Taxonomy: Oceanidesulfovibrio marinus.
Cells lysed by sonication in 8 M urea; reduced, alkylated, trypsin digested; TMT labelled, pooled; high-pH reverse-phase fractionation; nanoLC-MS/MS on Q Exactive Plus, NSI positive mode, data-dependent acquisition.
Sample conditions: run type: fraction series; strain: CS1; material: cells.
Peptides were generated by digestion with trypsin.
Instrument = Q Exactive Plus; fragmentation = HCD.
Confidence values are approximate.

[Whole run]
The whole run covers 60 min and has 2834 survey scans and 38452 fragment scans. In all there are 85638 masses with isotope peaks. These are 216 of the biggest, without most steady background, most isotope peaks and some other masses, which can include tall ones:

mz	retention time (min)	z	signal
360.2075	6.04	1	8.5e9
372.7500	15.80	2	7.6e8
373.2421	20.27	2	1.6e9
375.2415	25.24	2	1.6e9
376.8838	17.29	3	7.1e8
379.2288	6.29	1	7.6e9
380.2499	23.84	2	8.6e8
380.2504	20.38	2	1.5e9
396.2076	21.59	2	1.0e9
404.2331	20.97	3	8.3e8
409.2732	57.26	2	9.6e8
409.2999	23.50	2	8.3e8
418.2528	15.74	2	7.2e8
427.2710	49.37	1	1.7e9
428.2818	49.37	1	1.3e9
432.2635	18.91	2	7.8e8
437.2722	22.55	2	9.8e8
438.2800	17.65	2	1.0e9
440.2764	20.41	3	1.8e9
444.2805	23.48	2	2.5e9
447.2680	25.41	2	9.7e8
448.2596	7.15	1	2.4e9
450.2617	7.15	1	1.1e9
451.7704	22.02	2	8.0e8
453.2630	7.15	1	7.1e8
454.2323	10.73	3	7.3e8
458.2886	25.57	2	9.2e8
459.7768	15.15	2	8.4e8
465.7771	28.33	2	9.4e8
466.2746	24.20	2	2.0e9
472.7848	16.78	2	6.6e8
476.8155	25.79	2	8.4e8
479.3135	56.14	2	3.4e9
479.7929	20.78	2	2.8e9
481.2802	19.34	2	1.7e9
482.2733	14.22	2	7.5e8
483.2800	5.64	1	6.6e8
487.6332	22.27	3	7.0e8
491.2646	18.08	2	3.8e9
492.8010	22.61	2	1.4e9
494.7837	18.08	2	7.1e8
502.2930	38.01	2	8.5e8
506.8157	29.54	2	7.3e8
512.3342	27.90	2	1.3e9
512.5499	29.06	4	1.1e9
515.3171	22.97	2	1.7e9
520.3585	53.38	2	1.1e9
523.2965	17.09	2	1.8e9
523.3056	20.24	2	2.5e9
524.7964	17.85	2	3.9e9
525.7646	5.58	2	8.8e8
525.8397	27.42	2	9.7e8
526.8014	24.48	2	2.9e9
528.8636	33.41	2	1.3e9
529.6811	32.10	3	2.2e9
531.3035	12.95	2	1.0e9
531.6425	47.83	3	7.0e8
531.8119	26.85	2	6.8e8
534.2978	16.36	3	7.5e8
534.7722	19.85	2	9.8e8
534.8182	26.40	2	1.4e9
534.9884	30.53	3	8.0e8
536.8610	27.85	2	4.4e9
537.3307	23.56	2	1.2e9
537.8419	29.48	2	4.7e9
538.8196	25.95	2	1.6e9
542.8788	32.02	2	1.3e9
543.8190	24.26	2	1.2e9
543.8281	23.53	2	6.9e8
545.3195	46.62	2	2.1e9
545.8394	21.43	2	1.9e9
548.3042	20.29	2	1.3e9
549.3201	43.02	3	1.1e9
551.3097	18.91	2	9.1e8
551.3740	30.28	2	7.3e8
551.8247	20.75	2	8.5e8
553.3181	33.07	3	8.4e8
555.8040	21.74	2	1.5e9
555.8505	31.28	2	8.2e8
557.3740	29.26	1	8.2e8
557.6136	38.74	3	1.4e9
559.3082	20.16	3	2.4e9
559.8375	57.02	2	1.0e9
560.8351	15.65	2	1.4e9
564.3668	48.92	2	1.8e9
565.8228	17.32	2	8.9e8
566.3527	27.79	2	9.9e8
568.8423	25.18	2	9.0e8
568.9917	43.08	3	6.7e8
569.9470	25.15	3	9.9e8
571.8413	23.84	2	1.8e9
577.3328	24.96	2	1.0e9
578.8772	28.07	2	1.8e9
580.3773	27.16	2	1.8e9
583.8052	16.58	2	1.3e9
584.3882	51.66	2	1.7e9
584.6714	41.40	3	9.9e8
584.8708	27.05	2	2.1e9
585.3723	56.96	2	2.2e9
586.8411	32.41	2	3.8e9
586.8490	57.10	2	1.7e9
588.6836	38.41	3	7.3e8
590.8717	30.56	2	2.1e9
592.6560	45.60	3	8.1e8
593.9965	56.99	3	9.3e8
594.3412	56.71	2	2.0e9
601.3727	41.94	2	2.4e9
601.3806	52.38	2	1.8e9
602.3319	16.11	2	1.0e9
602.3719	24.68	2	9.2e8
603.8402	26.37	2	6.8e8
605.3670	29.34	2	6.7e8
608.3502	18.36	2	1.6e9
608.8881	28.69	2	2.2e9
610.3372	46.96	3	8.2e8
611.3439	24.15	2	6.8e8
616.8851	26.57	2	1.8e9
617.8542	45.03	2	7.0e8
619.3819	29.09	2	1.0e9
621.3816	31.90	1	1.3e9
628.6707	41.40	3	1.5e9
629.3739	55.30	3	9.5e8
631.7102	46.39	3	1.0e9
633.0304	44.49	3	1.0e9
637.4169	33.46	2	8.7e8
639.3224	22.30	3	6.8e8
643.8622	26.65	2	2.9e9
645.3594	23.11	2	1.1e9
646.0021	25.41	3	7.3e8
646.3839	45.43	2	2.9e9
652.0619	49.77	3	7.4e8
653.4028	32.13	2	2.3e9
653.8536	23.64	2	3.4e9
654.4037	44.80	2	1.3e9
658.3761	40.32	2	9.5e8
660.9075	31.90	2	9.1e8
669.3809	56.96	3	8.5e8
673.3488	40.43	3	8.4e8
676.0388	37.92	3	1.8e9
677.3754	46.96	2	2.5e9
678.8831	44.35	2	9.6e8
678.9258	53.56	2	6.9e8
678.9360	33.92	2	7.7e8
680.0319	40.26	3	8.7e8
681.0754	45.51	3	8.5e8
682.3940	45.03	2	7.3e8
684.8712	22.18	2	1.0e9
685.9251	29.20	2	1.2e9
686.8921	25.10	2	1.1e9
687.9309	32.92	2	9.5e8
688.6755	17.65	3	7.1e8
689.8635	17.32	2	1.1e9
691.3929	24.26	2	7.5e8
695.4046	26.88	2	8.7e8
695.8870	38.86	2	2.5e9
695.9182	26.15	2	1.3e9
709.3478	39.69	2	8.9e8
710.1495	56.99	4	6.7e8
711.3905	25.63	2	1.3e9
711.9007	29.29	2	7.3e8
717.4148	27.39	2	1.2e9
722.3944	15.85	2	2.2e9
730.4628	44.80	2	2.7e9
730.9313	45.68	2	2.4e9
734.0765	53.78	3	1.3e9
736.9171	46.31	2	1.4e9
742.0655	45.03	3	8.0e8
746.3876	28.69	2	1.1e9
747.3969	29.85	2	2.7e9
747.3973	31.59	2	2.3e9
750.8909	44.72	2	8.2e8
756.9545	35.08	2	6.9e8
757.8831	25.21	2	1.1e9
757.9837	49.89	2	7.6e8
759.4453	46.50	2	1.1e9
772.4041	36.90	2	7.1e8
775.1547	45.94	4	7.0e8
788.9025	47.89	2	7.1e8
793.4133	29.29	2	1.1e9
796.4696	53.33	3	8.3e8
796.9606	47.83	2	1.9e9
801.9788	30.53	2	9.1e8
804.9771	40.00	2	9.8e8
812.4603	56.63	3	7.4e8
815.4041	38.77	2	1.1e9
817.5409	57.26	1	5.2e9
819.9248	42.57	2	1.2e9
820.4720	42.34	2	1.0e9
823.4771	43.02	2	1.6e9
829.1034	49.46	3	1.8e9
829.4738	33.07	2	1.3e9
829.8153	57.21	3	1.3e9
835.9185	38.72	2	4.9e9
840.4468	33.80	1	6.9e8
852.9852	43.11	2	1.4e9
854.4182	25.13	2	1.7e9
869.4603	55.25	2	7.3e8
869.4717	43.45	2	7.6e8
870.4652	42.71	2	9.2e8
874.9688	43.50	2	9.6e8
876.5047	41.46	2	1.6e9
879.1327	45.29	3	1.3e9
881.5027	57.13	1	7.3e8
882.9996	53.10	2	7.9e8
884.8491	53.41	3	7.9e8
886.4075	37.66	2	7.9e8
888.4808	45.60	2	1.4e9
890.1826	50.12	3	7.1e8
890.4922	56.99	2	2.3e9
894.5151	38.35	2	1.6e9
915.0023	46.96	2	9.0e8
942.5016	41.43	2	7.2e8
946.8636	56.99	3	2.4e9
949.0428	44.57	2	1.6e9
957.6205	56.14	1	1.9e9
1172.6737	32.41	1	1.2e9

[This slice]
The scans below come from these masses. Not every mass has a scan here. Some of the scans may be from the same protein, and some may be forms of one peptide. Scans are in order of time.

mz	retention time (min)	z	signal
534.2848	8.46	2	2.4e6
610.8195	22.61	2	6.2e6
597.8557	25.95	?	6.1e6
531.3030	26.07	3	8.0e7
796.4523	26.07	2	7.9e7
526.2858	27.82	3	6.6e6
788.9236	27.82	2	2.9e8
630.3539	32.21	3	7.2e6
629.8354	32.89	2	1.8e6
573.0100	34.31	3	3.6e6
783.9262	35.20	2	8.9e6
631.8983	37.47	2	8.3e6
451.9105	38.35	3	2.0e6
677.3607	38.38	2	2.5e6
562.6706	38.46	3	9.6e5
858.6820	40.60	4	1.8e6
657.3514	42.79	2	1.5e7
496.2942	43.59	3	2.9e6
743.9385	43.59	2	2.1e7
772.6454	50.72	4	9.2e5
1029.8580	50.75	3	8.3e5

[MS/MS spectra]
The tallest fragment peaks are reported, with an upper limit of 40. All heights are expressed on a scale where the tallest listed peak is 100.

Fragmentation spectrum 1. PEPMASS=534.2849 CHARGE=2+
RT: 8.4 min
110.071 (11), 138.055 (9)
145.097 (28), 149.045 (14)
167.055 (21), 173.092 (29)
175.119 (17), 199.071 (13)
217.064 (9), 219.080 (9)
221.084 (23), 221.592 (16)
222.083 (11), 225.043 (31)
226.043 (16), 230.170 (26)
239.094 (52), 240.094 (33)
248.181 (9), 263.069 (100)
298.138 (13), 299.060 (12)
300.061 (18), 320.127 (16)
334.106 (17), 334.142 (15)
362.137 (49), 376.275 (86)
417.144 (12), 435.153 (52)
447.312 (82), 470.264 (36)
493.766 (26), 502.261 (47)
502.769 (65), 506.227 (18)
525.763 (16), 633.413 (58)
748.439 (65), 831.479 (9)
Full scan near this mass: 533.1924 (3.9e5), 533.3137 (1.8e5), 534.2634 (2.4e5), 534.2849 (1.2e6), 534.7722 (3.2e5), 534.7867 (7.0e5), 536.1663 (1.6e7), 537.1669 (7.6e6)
Marked peaks: 145.10 a2+, 173.09 b2+, 230.17 whole tag, 320.13 b3+, 334.11 int. AM(ox)D, 362.14 int. M(ox)DV, 376.28 y1+, 417.14 b4-H2O+, 435.15 b4+, 447.31 y2+, 633.41 y4+, 748.44 y5+, 831.48 y6-CH4SO+
Best hit: TAM(ox)DVSAK(tmt), 99%
From: Vitamin B12-dependent ribonucleotide reductase (E8L03_14410, A0ABX6NL09)

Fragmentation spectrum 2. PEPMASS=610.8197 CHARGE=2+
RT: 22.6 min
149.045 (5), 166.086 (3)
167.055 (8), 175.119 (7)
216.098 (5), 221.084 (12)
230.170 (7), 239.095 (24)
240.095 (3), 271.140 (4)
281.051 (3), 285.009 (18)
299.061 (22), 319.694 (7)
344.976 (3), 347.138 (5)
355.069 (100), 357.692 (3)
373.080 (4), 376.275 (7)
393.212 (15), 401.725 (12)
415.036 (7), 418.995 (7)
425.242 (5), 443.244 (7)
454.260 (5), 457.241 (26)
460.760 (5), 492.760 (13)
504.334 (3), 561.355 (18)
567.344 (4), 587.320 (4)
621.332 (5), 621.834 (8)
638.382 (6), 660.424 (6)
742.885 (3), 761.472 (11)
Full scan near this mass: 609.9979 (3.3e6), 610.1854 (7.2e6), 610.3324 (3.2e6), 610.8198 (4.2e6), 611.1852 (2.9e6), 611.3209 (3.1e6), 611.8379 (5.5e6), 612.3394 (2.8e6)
Marked peaks: 166.09 y1+, 230.17 whole tag, 319.69 b4++, 393.21 b5++, 454.26 b2+, 457.24 b6++, 492.76 b7++, 567.34 b3+, 638.38 b4+
Best hit: (tmt)-SHLAM(ox)QAAF, 99%
From: Vitamin B12-dependent ribonucleotide reductase (E8L03_14410, A0ABX6NL09)

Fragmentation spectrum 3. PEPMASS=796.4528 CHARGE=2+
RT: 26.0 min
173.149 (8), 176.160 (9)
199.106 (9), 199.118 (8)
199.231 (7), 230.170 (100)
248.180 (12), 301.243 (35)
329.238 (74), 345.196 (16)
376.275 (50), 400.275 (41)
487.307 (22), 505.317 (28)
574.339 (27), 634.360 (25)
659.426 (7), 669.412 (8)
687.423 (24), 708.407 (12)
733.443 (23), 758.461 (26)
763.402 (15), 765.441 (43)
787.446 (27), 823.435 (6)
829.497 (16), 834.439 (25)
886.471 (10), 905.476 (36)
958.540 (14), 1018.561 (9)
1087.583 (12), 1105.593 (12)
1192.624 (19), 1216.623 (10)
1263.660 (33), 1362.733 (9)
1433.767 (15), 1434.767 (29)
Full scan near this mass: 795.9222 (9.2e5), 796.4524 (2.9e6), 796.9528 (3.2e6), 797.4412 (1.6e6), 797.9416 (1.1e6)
Marked peaks: 230.17 whole tag, 301.24 a1+, 329.24 b1+, 376.28 y1+, 400.28 b2+, 487.31 b3+, 505.32 y2+, 574.34 b4+, 634.36 y3+, 659.43 a5+, 669.41 b5-H2O+, 687.42 b5+, 758.46 b6+, 763.40 y4+, 787.45 precursor-H2O++, 829.50 b7+, 834.44 y5+, 905.48 y6+, 958.54 b8+, 1018.56 y7+, 1087.58 b9+, 1105.59 y8+, 1192.62 y9+, 1216.62 b10+, 1263.66 y10+
Best hit: (tmt)-VASSIAAEEEK(tmt), 99%
From: Vitamin B12-dependent ribonucleotide reductase (E8L03_14410, A0ABX6NL09)

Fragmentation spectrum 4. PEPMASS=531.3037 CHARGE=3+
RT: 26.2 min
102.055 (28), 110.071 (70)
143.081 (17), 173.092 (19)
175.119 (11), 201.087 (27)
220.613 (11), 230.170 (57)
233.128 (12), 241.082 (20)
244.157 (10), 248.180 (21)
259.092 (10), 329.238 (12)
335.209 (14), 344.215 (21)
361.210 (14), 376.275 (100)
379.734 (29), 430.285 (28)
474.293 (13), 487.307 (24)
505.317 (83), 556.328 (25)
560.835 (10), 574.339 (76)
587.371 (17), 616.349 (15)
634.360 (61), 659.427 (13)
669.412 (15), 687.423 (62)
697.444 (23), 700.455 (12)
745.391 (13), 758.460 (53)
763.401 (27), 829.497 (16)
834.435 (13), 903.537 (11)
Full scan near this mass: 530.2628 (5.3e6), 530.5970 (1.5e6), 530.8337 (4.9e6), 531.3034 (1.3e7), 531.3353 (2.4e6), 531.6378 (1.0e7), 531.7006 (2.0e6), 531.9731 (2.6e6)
Same neutral mass as scan 3, in a different charge state and at about the same time. The peaks in common include that scan's b5+, b6+, b7+, y1+, y2+, y3+, y4+ and y5+.
Marked peaks: 102.06 immonium E, 143.08 int. AA, 173.09 int. AE-CO, 201.09 int. AE, 230.17 whole tag, 241.08 int. EE-H2O, 244.16 y2-H2O++, 259.09 int. EE, 329.24 b1+, 376.28 y1+, 487.31 b3+, 505.32 y2+, 556.33 b4-H2O+, 574.34 b4+, 616.35 y3-H2O+, 634.36 y3+, 659.43 a5+, 669.41 b5-H2O+, 687.42 b5+, 745.39 y4-H2O+, 758.46 b6+, 763.40 y4+, 829.50 b7+, 834.44 y5+
Best hit: (tmt)-VASSIAAEEEK(tmt), 99%
From: Vitamin B12-dependent ribonucleotide reductase (E8L03_14410, A0ABX6NL09)

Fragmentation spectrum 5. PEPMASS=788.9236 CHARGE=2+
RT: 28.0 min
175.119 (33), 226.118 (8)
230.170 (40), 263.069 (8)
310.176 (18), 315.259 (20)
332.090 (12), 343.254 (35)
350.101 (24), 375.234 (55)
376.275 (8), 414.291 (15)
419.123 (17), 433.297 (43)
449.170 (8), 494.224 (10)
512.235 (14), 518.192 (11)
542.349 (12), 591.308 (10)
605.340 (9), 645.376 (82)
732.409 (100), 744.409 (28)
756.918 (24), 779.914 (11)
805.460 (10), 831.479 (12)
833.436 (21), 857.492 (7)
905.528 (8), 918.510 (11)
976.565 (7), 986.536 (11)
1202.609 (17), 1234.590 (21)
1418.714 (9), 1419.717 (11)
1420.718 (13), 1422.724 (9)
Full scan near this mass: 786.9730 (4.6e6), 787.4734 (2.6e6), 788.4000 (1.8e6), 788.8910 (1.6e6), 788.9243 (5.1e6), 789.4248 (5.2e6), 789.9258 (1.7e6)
Marked peaks: 175.12 y1+, 230.17 whole tag, 315.26 a1+, 343.25 b1+, 375.23 y3+, 414.29 b2+, 542.35 b3+, 591.31 y5+, 744.41 b5+, 779.91 precursor-H2O++, 833.44 y7+, 857.49 b6+, 986.54 b7+, 1202.61 b9+, 1234.59 y11+
Best hit: (tmt)-IAQSDIETDSLR, 99%
From: Protein-export membrane protein SecF (secF, A0A6P1ZKZ6)

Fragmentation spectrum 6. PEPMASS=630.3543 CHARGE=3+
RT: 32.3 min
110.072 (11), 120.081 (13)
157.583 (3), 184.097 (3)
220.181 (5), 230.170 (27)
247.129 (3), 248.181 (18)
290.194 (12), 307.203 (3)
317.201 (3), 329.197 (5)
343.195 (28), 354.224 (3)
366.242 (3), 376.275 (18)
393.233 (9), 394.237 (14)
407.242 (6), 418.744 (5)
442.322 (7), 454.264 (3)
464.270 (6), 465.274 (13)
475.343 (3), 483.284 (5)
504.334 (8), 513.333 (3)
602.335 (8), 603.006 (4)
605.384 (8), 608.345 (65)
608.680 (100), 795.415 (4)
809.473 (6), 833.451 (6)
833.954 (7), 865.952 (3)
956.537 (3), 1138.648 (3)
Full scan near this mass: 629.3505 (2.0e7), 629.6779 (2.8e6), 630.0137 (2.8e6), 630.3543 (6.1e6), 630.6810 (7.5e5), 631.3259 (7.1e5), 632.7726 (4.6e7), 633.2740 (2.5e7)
Marked peaks: 120.08 immonium F, 230.17 whole tag, 317.20 b1+, 343.20 b4++, 376.28 y1+, 504.33 y2+, 605.38 y3+, 608.35 precursor-CH4SO+++, 608.68 precursor-CH4SO+++ M+1, 809.47 y5+, 956.54 y6+, 1138.65 y8-CH4SO+
Best hit: (tmt)-SRPDM(ox)VFGFTQK(tmt) via the M+2 peak, 90%
From: Vitamin B12-dependent ribonucleotide reductase (E8L03_14410, A0ABX6NL09)

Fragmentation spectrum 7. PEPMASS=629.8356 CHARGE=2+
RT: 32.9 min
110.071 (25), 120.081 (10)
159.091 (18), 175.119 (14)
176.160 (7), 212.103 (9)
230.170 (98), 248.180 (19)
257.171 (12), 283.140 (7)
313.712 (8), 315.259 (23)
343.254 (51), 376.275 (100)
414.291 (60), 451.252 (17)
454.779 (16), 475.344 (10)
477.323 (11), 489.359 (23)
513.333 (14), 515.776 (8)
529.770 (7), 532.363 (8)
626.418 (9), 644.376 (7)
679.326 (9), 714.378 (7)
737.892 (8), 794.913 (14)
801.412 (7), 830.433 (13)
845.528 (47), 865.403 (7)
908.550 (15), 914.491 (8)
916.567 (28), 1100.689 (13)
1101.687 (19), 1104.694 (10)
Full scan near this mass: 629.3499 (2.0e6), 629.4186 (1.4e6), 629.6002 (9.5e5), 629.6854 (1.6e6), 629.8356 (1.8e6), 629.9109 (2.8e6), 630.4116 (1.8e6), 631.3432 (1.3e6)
Marked peaks: 159.09 immonium W, 175.12 y1+, 230.17 whole tag, 714.38 y6+
Best hit: (tmt)-WEPEELAR, 50%
From: Vitamin B12-dependent ribonucleotide reductase (E8L03_14410, A0ABX6NL09), if the peptide is right

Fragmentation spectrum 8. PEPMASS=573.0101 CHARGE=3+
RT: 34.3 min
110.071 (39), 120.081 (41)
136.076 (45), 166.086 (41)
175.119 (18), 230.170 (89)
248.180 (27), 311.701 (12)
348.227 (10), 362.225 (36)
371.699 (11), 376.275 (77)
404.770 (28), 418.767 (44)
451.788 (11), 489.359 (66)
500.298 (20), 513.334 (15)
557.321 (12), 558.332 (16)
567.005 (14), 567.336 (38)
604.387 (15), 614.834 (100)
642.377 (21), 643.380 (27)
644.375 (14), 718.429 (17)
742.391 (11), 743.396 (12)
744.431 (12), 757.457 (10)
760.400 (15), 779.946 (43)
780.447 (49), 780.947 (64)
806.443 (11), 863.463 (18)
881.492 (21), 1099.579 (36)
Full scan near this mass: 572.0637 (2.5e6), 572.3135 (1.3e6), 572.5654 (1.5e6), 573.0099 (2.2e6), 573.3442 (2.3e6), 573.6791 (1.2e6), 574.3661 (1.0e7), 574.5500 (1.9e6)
Marked peaks: none
Best hit: no peptide assigned

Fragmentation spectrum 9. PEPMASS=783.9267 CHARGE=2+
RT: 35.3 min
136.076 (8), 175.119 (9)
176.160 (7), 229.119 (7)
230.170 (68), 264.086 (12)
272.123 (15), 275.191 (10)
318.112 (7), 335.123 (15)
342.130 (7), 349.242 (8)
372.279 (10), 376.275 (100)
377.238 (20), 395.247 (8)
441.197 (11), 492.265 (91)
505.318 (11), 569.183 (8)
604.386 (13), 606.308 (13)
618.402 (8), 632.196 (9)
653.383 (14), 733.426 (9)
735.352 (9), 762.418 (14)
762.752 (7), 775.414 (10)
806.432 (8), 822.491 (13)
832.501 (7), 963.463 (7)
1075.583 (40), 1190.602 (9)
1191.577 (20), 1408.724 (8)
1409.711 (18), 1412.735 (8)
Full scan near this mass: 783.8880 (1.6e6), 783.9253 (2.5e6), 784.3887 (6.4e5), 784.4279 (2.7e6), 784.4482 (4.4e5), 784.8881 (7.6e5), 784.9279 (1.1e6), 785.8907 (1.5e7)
Marked peaks: 229.12 int. EV, 230.17 whole tag, 349.24 a1+, 376.28 y1+, 377.24 b1+, 492.27 b2+, 604.39 y3+, 606.31 b3+, 733.43 y4+, 735.35 b4+, 775.41 precursor-NH3++, 832.50 y5+, 963.46 b6+, 1075.58 y7+, 1190.60 y8+, 1191.58 b8+
Best hit: (tmt)-FN(deam)NEVELDK(tmt), 99%
From: Protein-export membrane protein SecF (secF, A0A6P1ZKZ6)

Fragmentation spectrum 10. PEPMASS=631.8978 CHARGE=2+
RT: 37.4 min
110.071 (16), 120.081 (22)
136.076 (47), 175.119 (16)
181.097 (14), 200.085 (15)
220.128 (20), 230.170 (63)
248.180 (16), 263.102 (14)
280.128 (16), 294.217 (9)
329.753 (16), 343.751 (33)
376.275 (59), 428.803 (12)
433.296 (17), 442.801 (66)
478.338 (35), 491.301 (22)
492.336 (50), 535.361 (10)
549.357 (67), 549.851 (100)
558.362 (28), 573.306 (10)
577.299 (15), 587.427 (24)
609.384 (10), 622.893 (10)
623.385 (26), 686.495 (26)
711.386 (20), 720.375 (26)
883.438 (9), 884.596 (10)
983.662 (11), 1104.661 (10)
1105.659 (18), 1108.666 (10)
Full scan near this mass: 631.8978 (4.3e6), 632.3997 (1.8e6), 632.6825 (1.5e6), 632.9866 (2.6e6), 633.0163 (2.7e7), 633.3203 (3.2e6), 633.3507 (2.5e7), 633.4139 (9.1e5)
Marked peaks: 120.08 immonium F, 230.17 whole tag, 263.10 y2-NH3+, 280.13 y2+, 442.80 b4++, 492.34 b5++, 549.36 b6++, 577.30 y5+, 587.43 b1+, 622.89 precursor-H2O++, 623.39 precursor-NH3++, 686.50 b2+, 884.60 b4+, 983.66 b5+
Best hit: (tmt)-K(tmt)VPTVNF, 95%
From: Protein-export membrane protein SecF (secF, A0A6P1ZKZ6)

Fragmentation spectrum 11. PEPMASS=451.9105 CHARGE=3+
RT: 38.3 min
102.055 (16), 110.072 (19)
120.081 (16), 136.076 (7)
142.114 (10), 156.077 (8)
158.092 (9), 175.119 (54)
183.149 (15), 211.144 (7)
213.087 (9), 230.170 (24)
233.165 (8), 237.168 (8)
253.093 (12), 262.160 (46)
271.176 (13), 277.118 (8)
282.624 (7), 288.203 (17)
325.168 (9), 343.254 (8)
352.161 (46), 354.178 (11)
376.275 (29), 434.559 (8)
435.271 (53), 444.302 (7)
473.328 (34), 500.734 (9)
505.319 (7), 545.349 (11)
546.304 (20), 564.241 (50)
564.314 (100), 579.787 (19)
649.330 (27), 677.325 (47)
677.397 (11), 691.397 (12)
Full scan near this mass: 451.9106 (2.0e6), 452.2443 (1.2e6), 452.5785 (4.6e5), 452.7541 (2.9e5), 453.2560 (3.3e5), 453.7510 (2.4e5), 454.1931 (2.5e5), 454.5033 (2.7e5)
Marked peaks: 102.06 immonium E, 110.07 immonium H, 120.08 immonium F, 158.09 y1-NH3+, 175.12 y1+, 213.09 int. PD, 253.09 int. DH, 271.18 y2-NH3+, 277.12 int. EF, 282.62 b5++, 288.20 y2+, 352.16 b3+, 435.27 y3+, 546.30 y4-H2O+, 564.24 b5+, 564.31 y4+, 649.33 a6+, 677.33 b6+, 677.40 y5+
Best hit: VDHPDIIEFIR, 99%
From: Vitamin B12-dependent ribonucleotide reductase (E8L03_14410, A0ABX6NL09)

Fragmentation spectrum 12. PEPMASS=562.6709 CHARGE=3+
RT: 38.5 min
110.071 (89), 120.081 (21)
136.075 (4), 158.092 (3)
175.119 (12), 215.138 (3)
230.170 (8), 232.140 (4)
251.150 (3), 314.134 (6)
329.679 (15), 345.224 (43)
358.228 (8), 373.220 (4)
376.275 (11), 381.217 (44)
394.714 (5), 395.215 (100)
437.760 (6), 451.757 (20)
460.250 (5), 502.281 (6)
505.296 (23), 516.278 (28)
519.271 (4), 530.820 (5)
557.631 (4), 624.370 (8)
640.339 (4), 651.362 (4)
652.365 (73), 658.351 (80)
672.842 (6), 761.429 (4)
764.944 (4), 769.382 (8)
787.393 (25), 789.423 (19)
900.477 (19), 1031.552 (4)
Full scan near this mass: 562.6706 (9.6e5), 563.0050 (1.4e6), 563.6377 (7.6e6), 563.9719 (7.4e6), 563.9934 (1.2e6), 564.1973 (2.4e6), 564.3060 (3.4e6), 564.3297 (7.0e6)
Marked peaks: none
Best hit: unidentified

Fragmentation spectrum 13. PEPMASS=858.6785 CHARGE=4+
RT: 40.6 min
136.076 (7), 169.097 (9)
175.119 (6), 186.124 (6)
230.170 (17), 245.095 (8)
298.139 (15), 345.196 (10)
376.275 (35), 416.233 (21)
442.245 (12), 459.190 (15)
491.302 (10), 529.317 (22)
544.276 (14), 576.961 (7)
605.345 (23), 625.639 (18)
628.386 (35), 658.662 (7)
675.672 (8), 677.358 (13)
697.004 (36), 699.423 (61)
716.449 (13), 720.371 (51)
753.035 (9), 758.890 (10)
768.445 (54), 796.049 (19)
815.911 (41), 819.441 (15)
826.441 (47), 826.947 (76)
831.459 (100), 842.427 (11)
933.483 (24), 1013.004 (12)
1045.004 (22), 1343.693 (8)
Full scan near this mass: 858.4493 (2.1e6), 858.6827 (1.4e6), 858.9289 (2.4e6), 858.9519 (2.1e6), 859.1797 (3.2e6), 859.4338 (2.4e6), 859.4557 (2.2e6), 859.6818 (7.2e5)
Marked peaks: 136.08 immonium Y, 169.10 int. PA, 230.17 whole tag, 245.10 int. PM(ox), 298.14 int. PAE, 345.20 b1+, 376.28 y1+, 442.25 b6++, 459.19 int. PM(ox)VD, 491.30 y2+, 544.28 b12+++, 605.35 y3+, 625.64 b14+++, 658.66 b15+++, 677.36 b10++, 697.00 b16+++, 720.37 y4+, 753.04 b18+++, 758.89 b11++, 796.05 b19+++, 815.91 b12++, 819.44 y5+, 933.48 y6+, 1045.00 b16++, 1343.69 y10+
Best hit: (tmt)-DGRPLDYLGHYNPM(ox)VDPAEINVDNDK(tmt), 99%
From: Small ribosomal subunit protein bS16 (rpsP, A0A6P1ZKR2)

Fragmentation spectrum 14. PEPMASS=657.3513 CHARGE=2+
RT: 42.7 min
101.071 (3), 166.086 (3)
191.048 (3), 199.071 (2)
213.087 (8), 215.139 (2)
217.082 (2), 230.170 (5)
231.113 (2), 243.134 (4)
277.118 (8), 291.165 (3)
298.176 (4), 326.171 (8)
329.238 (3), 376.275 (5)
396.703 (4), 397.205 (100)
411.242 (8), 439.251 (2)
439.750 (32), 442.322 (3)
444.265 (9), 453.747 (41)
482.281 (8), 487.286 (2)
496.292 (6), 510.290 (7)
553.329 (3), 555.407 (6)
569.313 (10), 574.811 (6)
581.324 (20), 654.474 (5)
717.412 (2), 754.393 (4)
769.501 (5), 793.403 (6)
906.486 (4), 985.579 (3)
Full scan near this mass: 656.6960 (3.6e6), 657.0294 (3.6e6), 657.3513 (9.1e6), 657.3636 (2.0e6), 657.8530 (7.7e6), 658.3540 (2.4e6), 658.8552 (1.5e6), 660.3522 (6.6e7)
Marked peaks: 166.09 y1+, 213.09 int. PD, 215.14 int. IE-CO, 230.17 whole tag, 243.13 int. IE, 277.12 y2-H2O+, 326.17 int. PDI, 329.24 b1+, 397.21 b5++, 439.25 int. PDII, 444.27 b2+, 453.75 b6++, 510.29 b7++, 553.33 a3+, 574.81 b8++, 581.32 b3+, 793.40 b5+, 906.49 b6+
Best hit: (tmt)-VDHPDIIEF, 99%
From: Vitamin B12-dependent ribonucleotide reductase (E8L03_14410, A0ABX6NL09)

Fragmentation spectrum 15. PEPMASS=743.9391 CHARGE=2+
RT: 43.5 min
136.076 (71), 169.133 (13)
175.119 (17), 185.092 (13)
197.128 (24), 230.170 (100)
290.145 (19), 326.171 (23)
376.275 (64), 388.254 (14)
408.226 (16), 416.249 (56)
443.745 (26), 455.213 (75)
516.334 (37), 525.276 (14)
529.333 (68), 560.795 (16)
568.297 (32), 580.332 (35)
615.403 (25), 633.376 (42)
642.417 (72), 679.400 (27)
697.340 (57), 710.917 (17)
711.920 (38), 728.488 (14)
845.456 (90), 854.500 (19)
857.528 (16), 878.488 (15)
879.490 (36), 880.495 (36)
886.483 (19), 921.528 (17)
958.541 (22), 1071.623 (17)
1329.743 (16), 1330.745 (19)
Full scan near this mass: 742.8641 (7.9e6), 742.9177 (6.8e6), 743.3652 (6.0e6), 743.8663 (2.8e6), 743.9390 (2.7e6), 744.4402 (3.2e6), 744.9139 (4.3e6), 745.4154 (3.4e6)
Marked peaks: 230.17 whole tag, 326.17 int. LPD, 376.28 y1+, 388.25 a1+, 416.25 b1+, 529.33 b2+, 633.38 y3+, 642.42 b3+, 845.46 y5+, 854.50 b5+, 958.54 y6+, 1071.62 y7+
Best hit: (tmt)-WLLPDQEK(tmt), 99%
From: Uncharacterized protein (E8L03_06690, A0ABX6NDF2)

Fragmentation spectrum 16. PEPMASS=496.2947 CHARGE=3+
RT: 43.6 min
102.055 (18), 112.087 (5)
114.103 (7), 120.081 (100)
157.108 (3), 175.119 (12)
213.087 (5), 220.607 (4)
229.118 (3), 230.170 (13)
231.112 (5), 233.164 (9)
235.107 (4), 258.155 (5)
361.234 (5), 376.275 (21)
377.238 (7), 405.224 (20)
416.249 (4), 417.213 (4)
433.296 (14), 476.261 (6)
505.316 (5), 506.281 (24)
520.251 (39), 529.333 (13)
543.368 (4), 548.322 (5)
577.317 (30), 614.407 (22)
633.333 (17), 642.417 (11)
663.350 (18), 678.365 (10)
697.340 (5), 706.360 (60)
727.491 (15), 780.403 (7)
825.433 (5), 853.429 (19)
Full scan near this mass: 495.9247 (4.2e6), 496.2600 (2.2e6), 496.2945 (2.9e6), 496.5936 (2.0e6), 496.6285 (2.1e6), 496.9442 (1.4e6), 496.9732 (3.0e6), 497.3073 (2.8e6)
Same neutral mass as scan 15, at another charge and at about the same time. The peaks in common include that scan's b1+, b2+, b3+ and y1+.
Marked peaks: 102.06 immonium E, 230.17 whole tag, 376.28 y1+, 416.25 b1+, 505.32 y2+, 529.33 b2+, 642.42 b3+
Best hit: (tmt)-WLLPDQEK(tmt), 90%
From: Uncharacterized protein (E8L03_06690, A0ABX6NDF2)

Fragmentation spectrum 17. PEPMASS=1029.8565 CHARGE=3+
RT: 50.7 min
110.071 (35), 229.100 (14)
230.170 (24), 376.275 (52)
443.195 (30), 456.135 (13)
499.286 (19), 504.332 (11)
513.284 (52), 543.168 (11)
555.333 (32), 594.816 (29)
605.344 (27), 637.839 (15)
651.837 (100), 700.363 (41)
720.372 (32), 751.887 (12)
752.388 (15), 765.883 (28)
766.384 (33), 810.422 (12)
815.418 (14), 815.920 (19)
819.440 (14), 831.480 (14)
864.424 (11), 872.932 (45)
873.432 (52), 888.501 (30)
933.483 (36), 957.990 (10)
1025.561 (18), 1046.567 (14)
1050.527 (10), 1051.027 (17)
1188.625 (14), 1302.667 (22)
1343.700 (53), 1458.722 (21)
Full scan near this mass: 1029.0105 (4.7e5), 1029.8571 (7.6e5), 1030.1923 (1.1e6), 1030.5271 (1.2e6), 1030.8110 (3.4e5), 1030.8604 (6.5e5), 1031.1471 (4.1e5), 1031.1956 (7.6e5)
Compared with scan 13, the neutral mass is about 344.14 Da lighter. Shared peaks include that scan's y1+, y3+, y4+, y5+, y6+ and y10+. Moved by the same mass, divided by the ion's charge: scan 13's b16++ to 872.93 (b13++ here).
Marked peaks: 110.07 immonium H, 229.10 int. PM, 230.17 whole tag, 376.28 y1+, 443.20 int. PMVD, 513.28 b7++, 555.33 b3+, 594.82 b8++, 605.34 y3+, 651.84 b9++, 700.36 b10++, 720.37 y4+, 765.88 b11++, 766.38 b11++ M+1, 815.42 b12++, 815.92 b12++ M+1, 819.44 y5+, 831.48 b5+, 864.42 b13-NH3++, 872.93 b13++, 873.43 b13++ M+1, 888.50 b6+, 933.48 y6+, 1025.56 b7+, 1046.57 y7+, 1188.63 b8+, 1302.67 b9+, 1343.70 y10+, 1458.72 y11+
Best hit: (tmt)-PLDYLGHYNPMVDPAEINVDNDK(tmt), 99%
From: Small ribosomal subunit protein bS16 (rpsP, A0A6P1ZKR2)

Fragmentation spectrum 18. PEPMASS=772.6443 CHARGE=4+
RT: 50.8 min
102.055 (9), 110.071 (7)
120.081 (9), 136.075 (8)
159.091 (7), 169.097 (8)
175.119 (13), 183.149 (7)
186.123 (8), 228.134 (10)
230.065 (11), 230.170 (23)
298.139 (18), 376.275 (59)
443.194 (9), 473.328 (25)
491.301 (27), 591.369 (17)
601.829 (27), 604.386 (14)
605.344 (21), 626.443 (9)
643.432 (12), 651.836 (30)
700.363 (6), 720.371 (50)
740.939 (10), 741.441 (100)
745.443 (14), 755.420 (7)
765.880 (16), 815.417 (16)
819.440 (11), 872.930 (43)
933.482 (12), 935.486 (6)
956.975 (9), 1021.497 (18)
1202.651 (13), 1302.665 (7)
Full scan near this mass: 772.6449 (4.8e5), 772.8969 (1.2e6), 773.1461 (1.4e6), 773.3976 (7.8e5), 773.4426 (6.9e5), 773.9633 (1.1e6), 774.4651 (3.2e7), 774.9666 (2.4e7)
The same neutral mass as scan 17, in a different charge state and at about the same time. Shared peaks include that scan's b11++, b12++, b13++, y1+, y3+, y4+, y5+ and y6+.
Marked peaks: 102.06 immonium E, 110.07 immonium H, 136.08 immonium Y, 169.10 int. PA, 228.13 int. IN, 230.17 whole tag, 298.14 int. PAE, 376.28 y1+, 443.19 int. PMVD, 491.30 y2+, 605.34 y3+, 651.84 b9++, 700.36 b10++, 720.37 y4+, 765.88 b11++, 815.42 b12++, 819.44 y5+, 872.93 b13++, 933.48 y6+, 956.98 b15++, 1021.50 b16++, 1302.67 b9+
Best hit: (tmt)-PLDYLGHYNPMVDPAEINVDNDK(tmt), 99%
From: Small ribosomal subunit protein bS16 (rpsP, A0A6P1ZKR2)

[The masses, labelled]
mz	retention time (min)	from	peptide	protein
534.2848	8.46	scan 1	TAM(ox)DVSAK(tmt)	Vitamin B12-dependent ribonucleotide reductase (A0ABX6NL09)
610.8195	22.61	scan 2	(tmt)-SHLAM(ox)QAAF	Vitamin B12-dependent ribonucleotide reductase (A0ABX6NL09)
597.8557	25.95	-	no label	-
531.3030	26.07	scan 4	(tmt)-VASSIAAEEEK(tmt)	Vitamin B12-dependent ribonucleotide reductase (A0ABX6NL09)
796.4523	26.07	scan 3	(tmt)-VASSIAAEEEK(tmt)	Vitamin B12-dependent ribonucleotide reductase (A0ABX6NL09)
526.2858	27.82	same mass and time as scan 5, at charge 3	(tmt)-IAQSDIETDSLR	secF
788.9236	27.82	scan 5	(tmt)-IAQSDIETDSLR	secF
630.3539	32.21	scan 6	(tmt)-SRPDM(ox)VFGFTQK(tmt) via the M+2 peak	Vitamin B12-dependent ribonucleotide reductase (A0ABX6NL09)
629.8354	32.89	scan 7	(tmt)-WEPEELAR (uncertain)	Vitamin B12-dependent ribonucleotide reductase (A0ABX6NL09), if the peptide is right
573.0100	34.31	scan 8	no label	-
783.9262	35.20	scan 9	(tmt)-FN(deam)NEVELDK(tmt)	secF
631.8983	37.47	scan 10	(tmt)-K(tmt)VPTVNF	secF
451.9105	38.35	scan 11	VDHPDIIEFIR	Vitamin B12-dependent ribonucleotide reductase (A0ABX6NL09)
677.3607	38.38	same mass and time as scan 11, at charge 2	VDHPDIIEFIR	Vitamin B12-dependent ribonucleotide reductase (A0ABX6NL09)
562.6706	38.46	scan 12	no label	-
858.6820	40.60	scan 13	(tmt)-DGRPLDYLGHYNPM(ox)VDPAEINVDNDK(tmt)	rpsP
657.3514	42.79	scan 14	(tmt)-VDHPDIIEF	Vitamin B12-dependent ribonucleotide reductase (A0ABX6NL09)
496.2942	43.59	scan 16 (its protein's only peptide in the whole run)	(tmt)-WLLPDQEK(tmt)	Uncharacterized protein (A0ABX6NDF2) (rests on one peptide)
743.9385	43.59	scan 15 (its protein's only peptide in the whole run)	(tmt)-WLLPDQEK(tmt)	Uncharacterized protein (A0ABX6NDF2) (rests on one peptide)
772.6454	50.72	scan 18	(tmt)-PLDYLGHYNPMVDPAEINVDNDK(tmt)	rpsP
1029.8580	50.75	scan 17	(tmt)-PLDYLGHYNPMVDPAEINVDNDK(tmt)	rpsP

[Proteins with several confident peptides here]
- Scans 1, 2, 3, 4, 6, 11 and 14: 6 peptides of Vitamin B12-dependent ribonucleotide reductase (E8L03_14410, A0ABX6NL09). These scans cover residues 47-57, 184-194, 516-532 and 606-617 of its 753 residues. Scan 7 may belong here too.
- Scans 5, 9 and 10: 3 peptides of Protein-export membrane protein SecF (secF, A0A6P1ZKZ6). These scans cover residues 8-14, 58-66 and 96-107 of its 358 residues.
- Scans 13, 17 and 18: 2 peptides of Small ribosomal subunit protein bS16 (rpsP, A0A6P1ZKR2). These scans cover residues 30-55 of its 81 residues.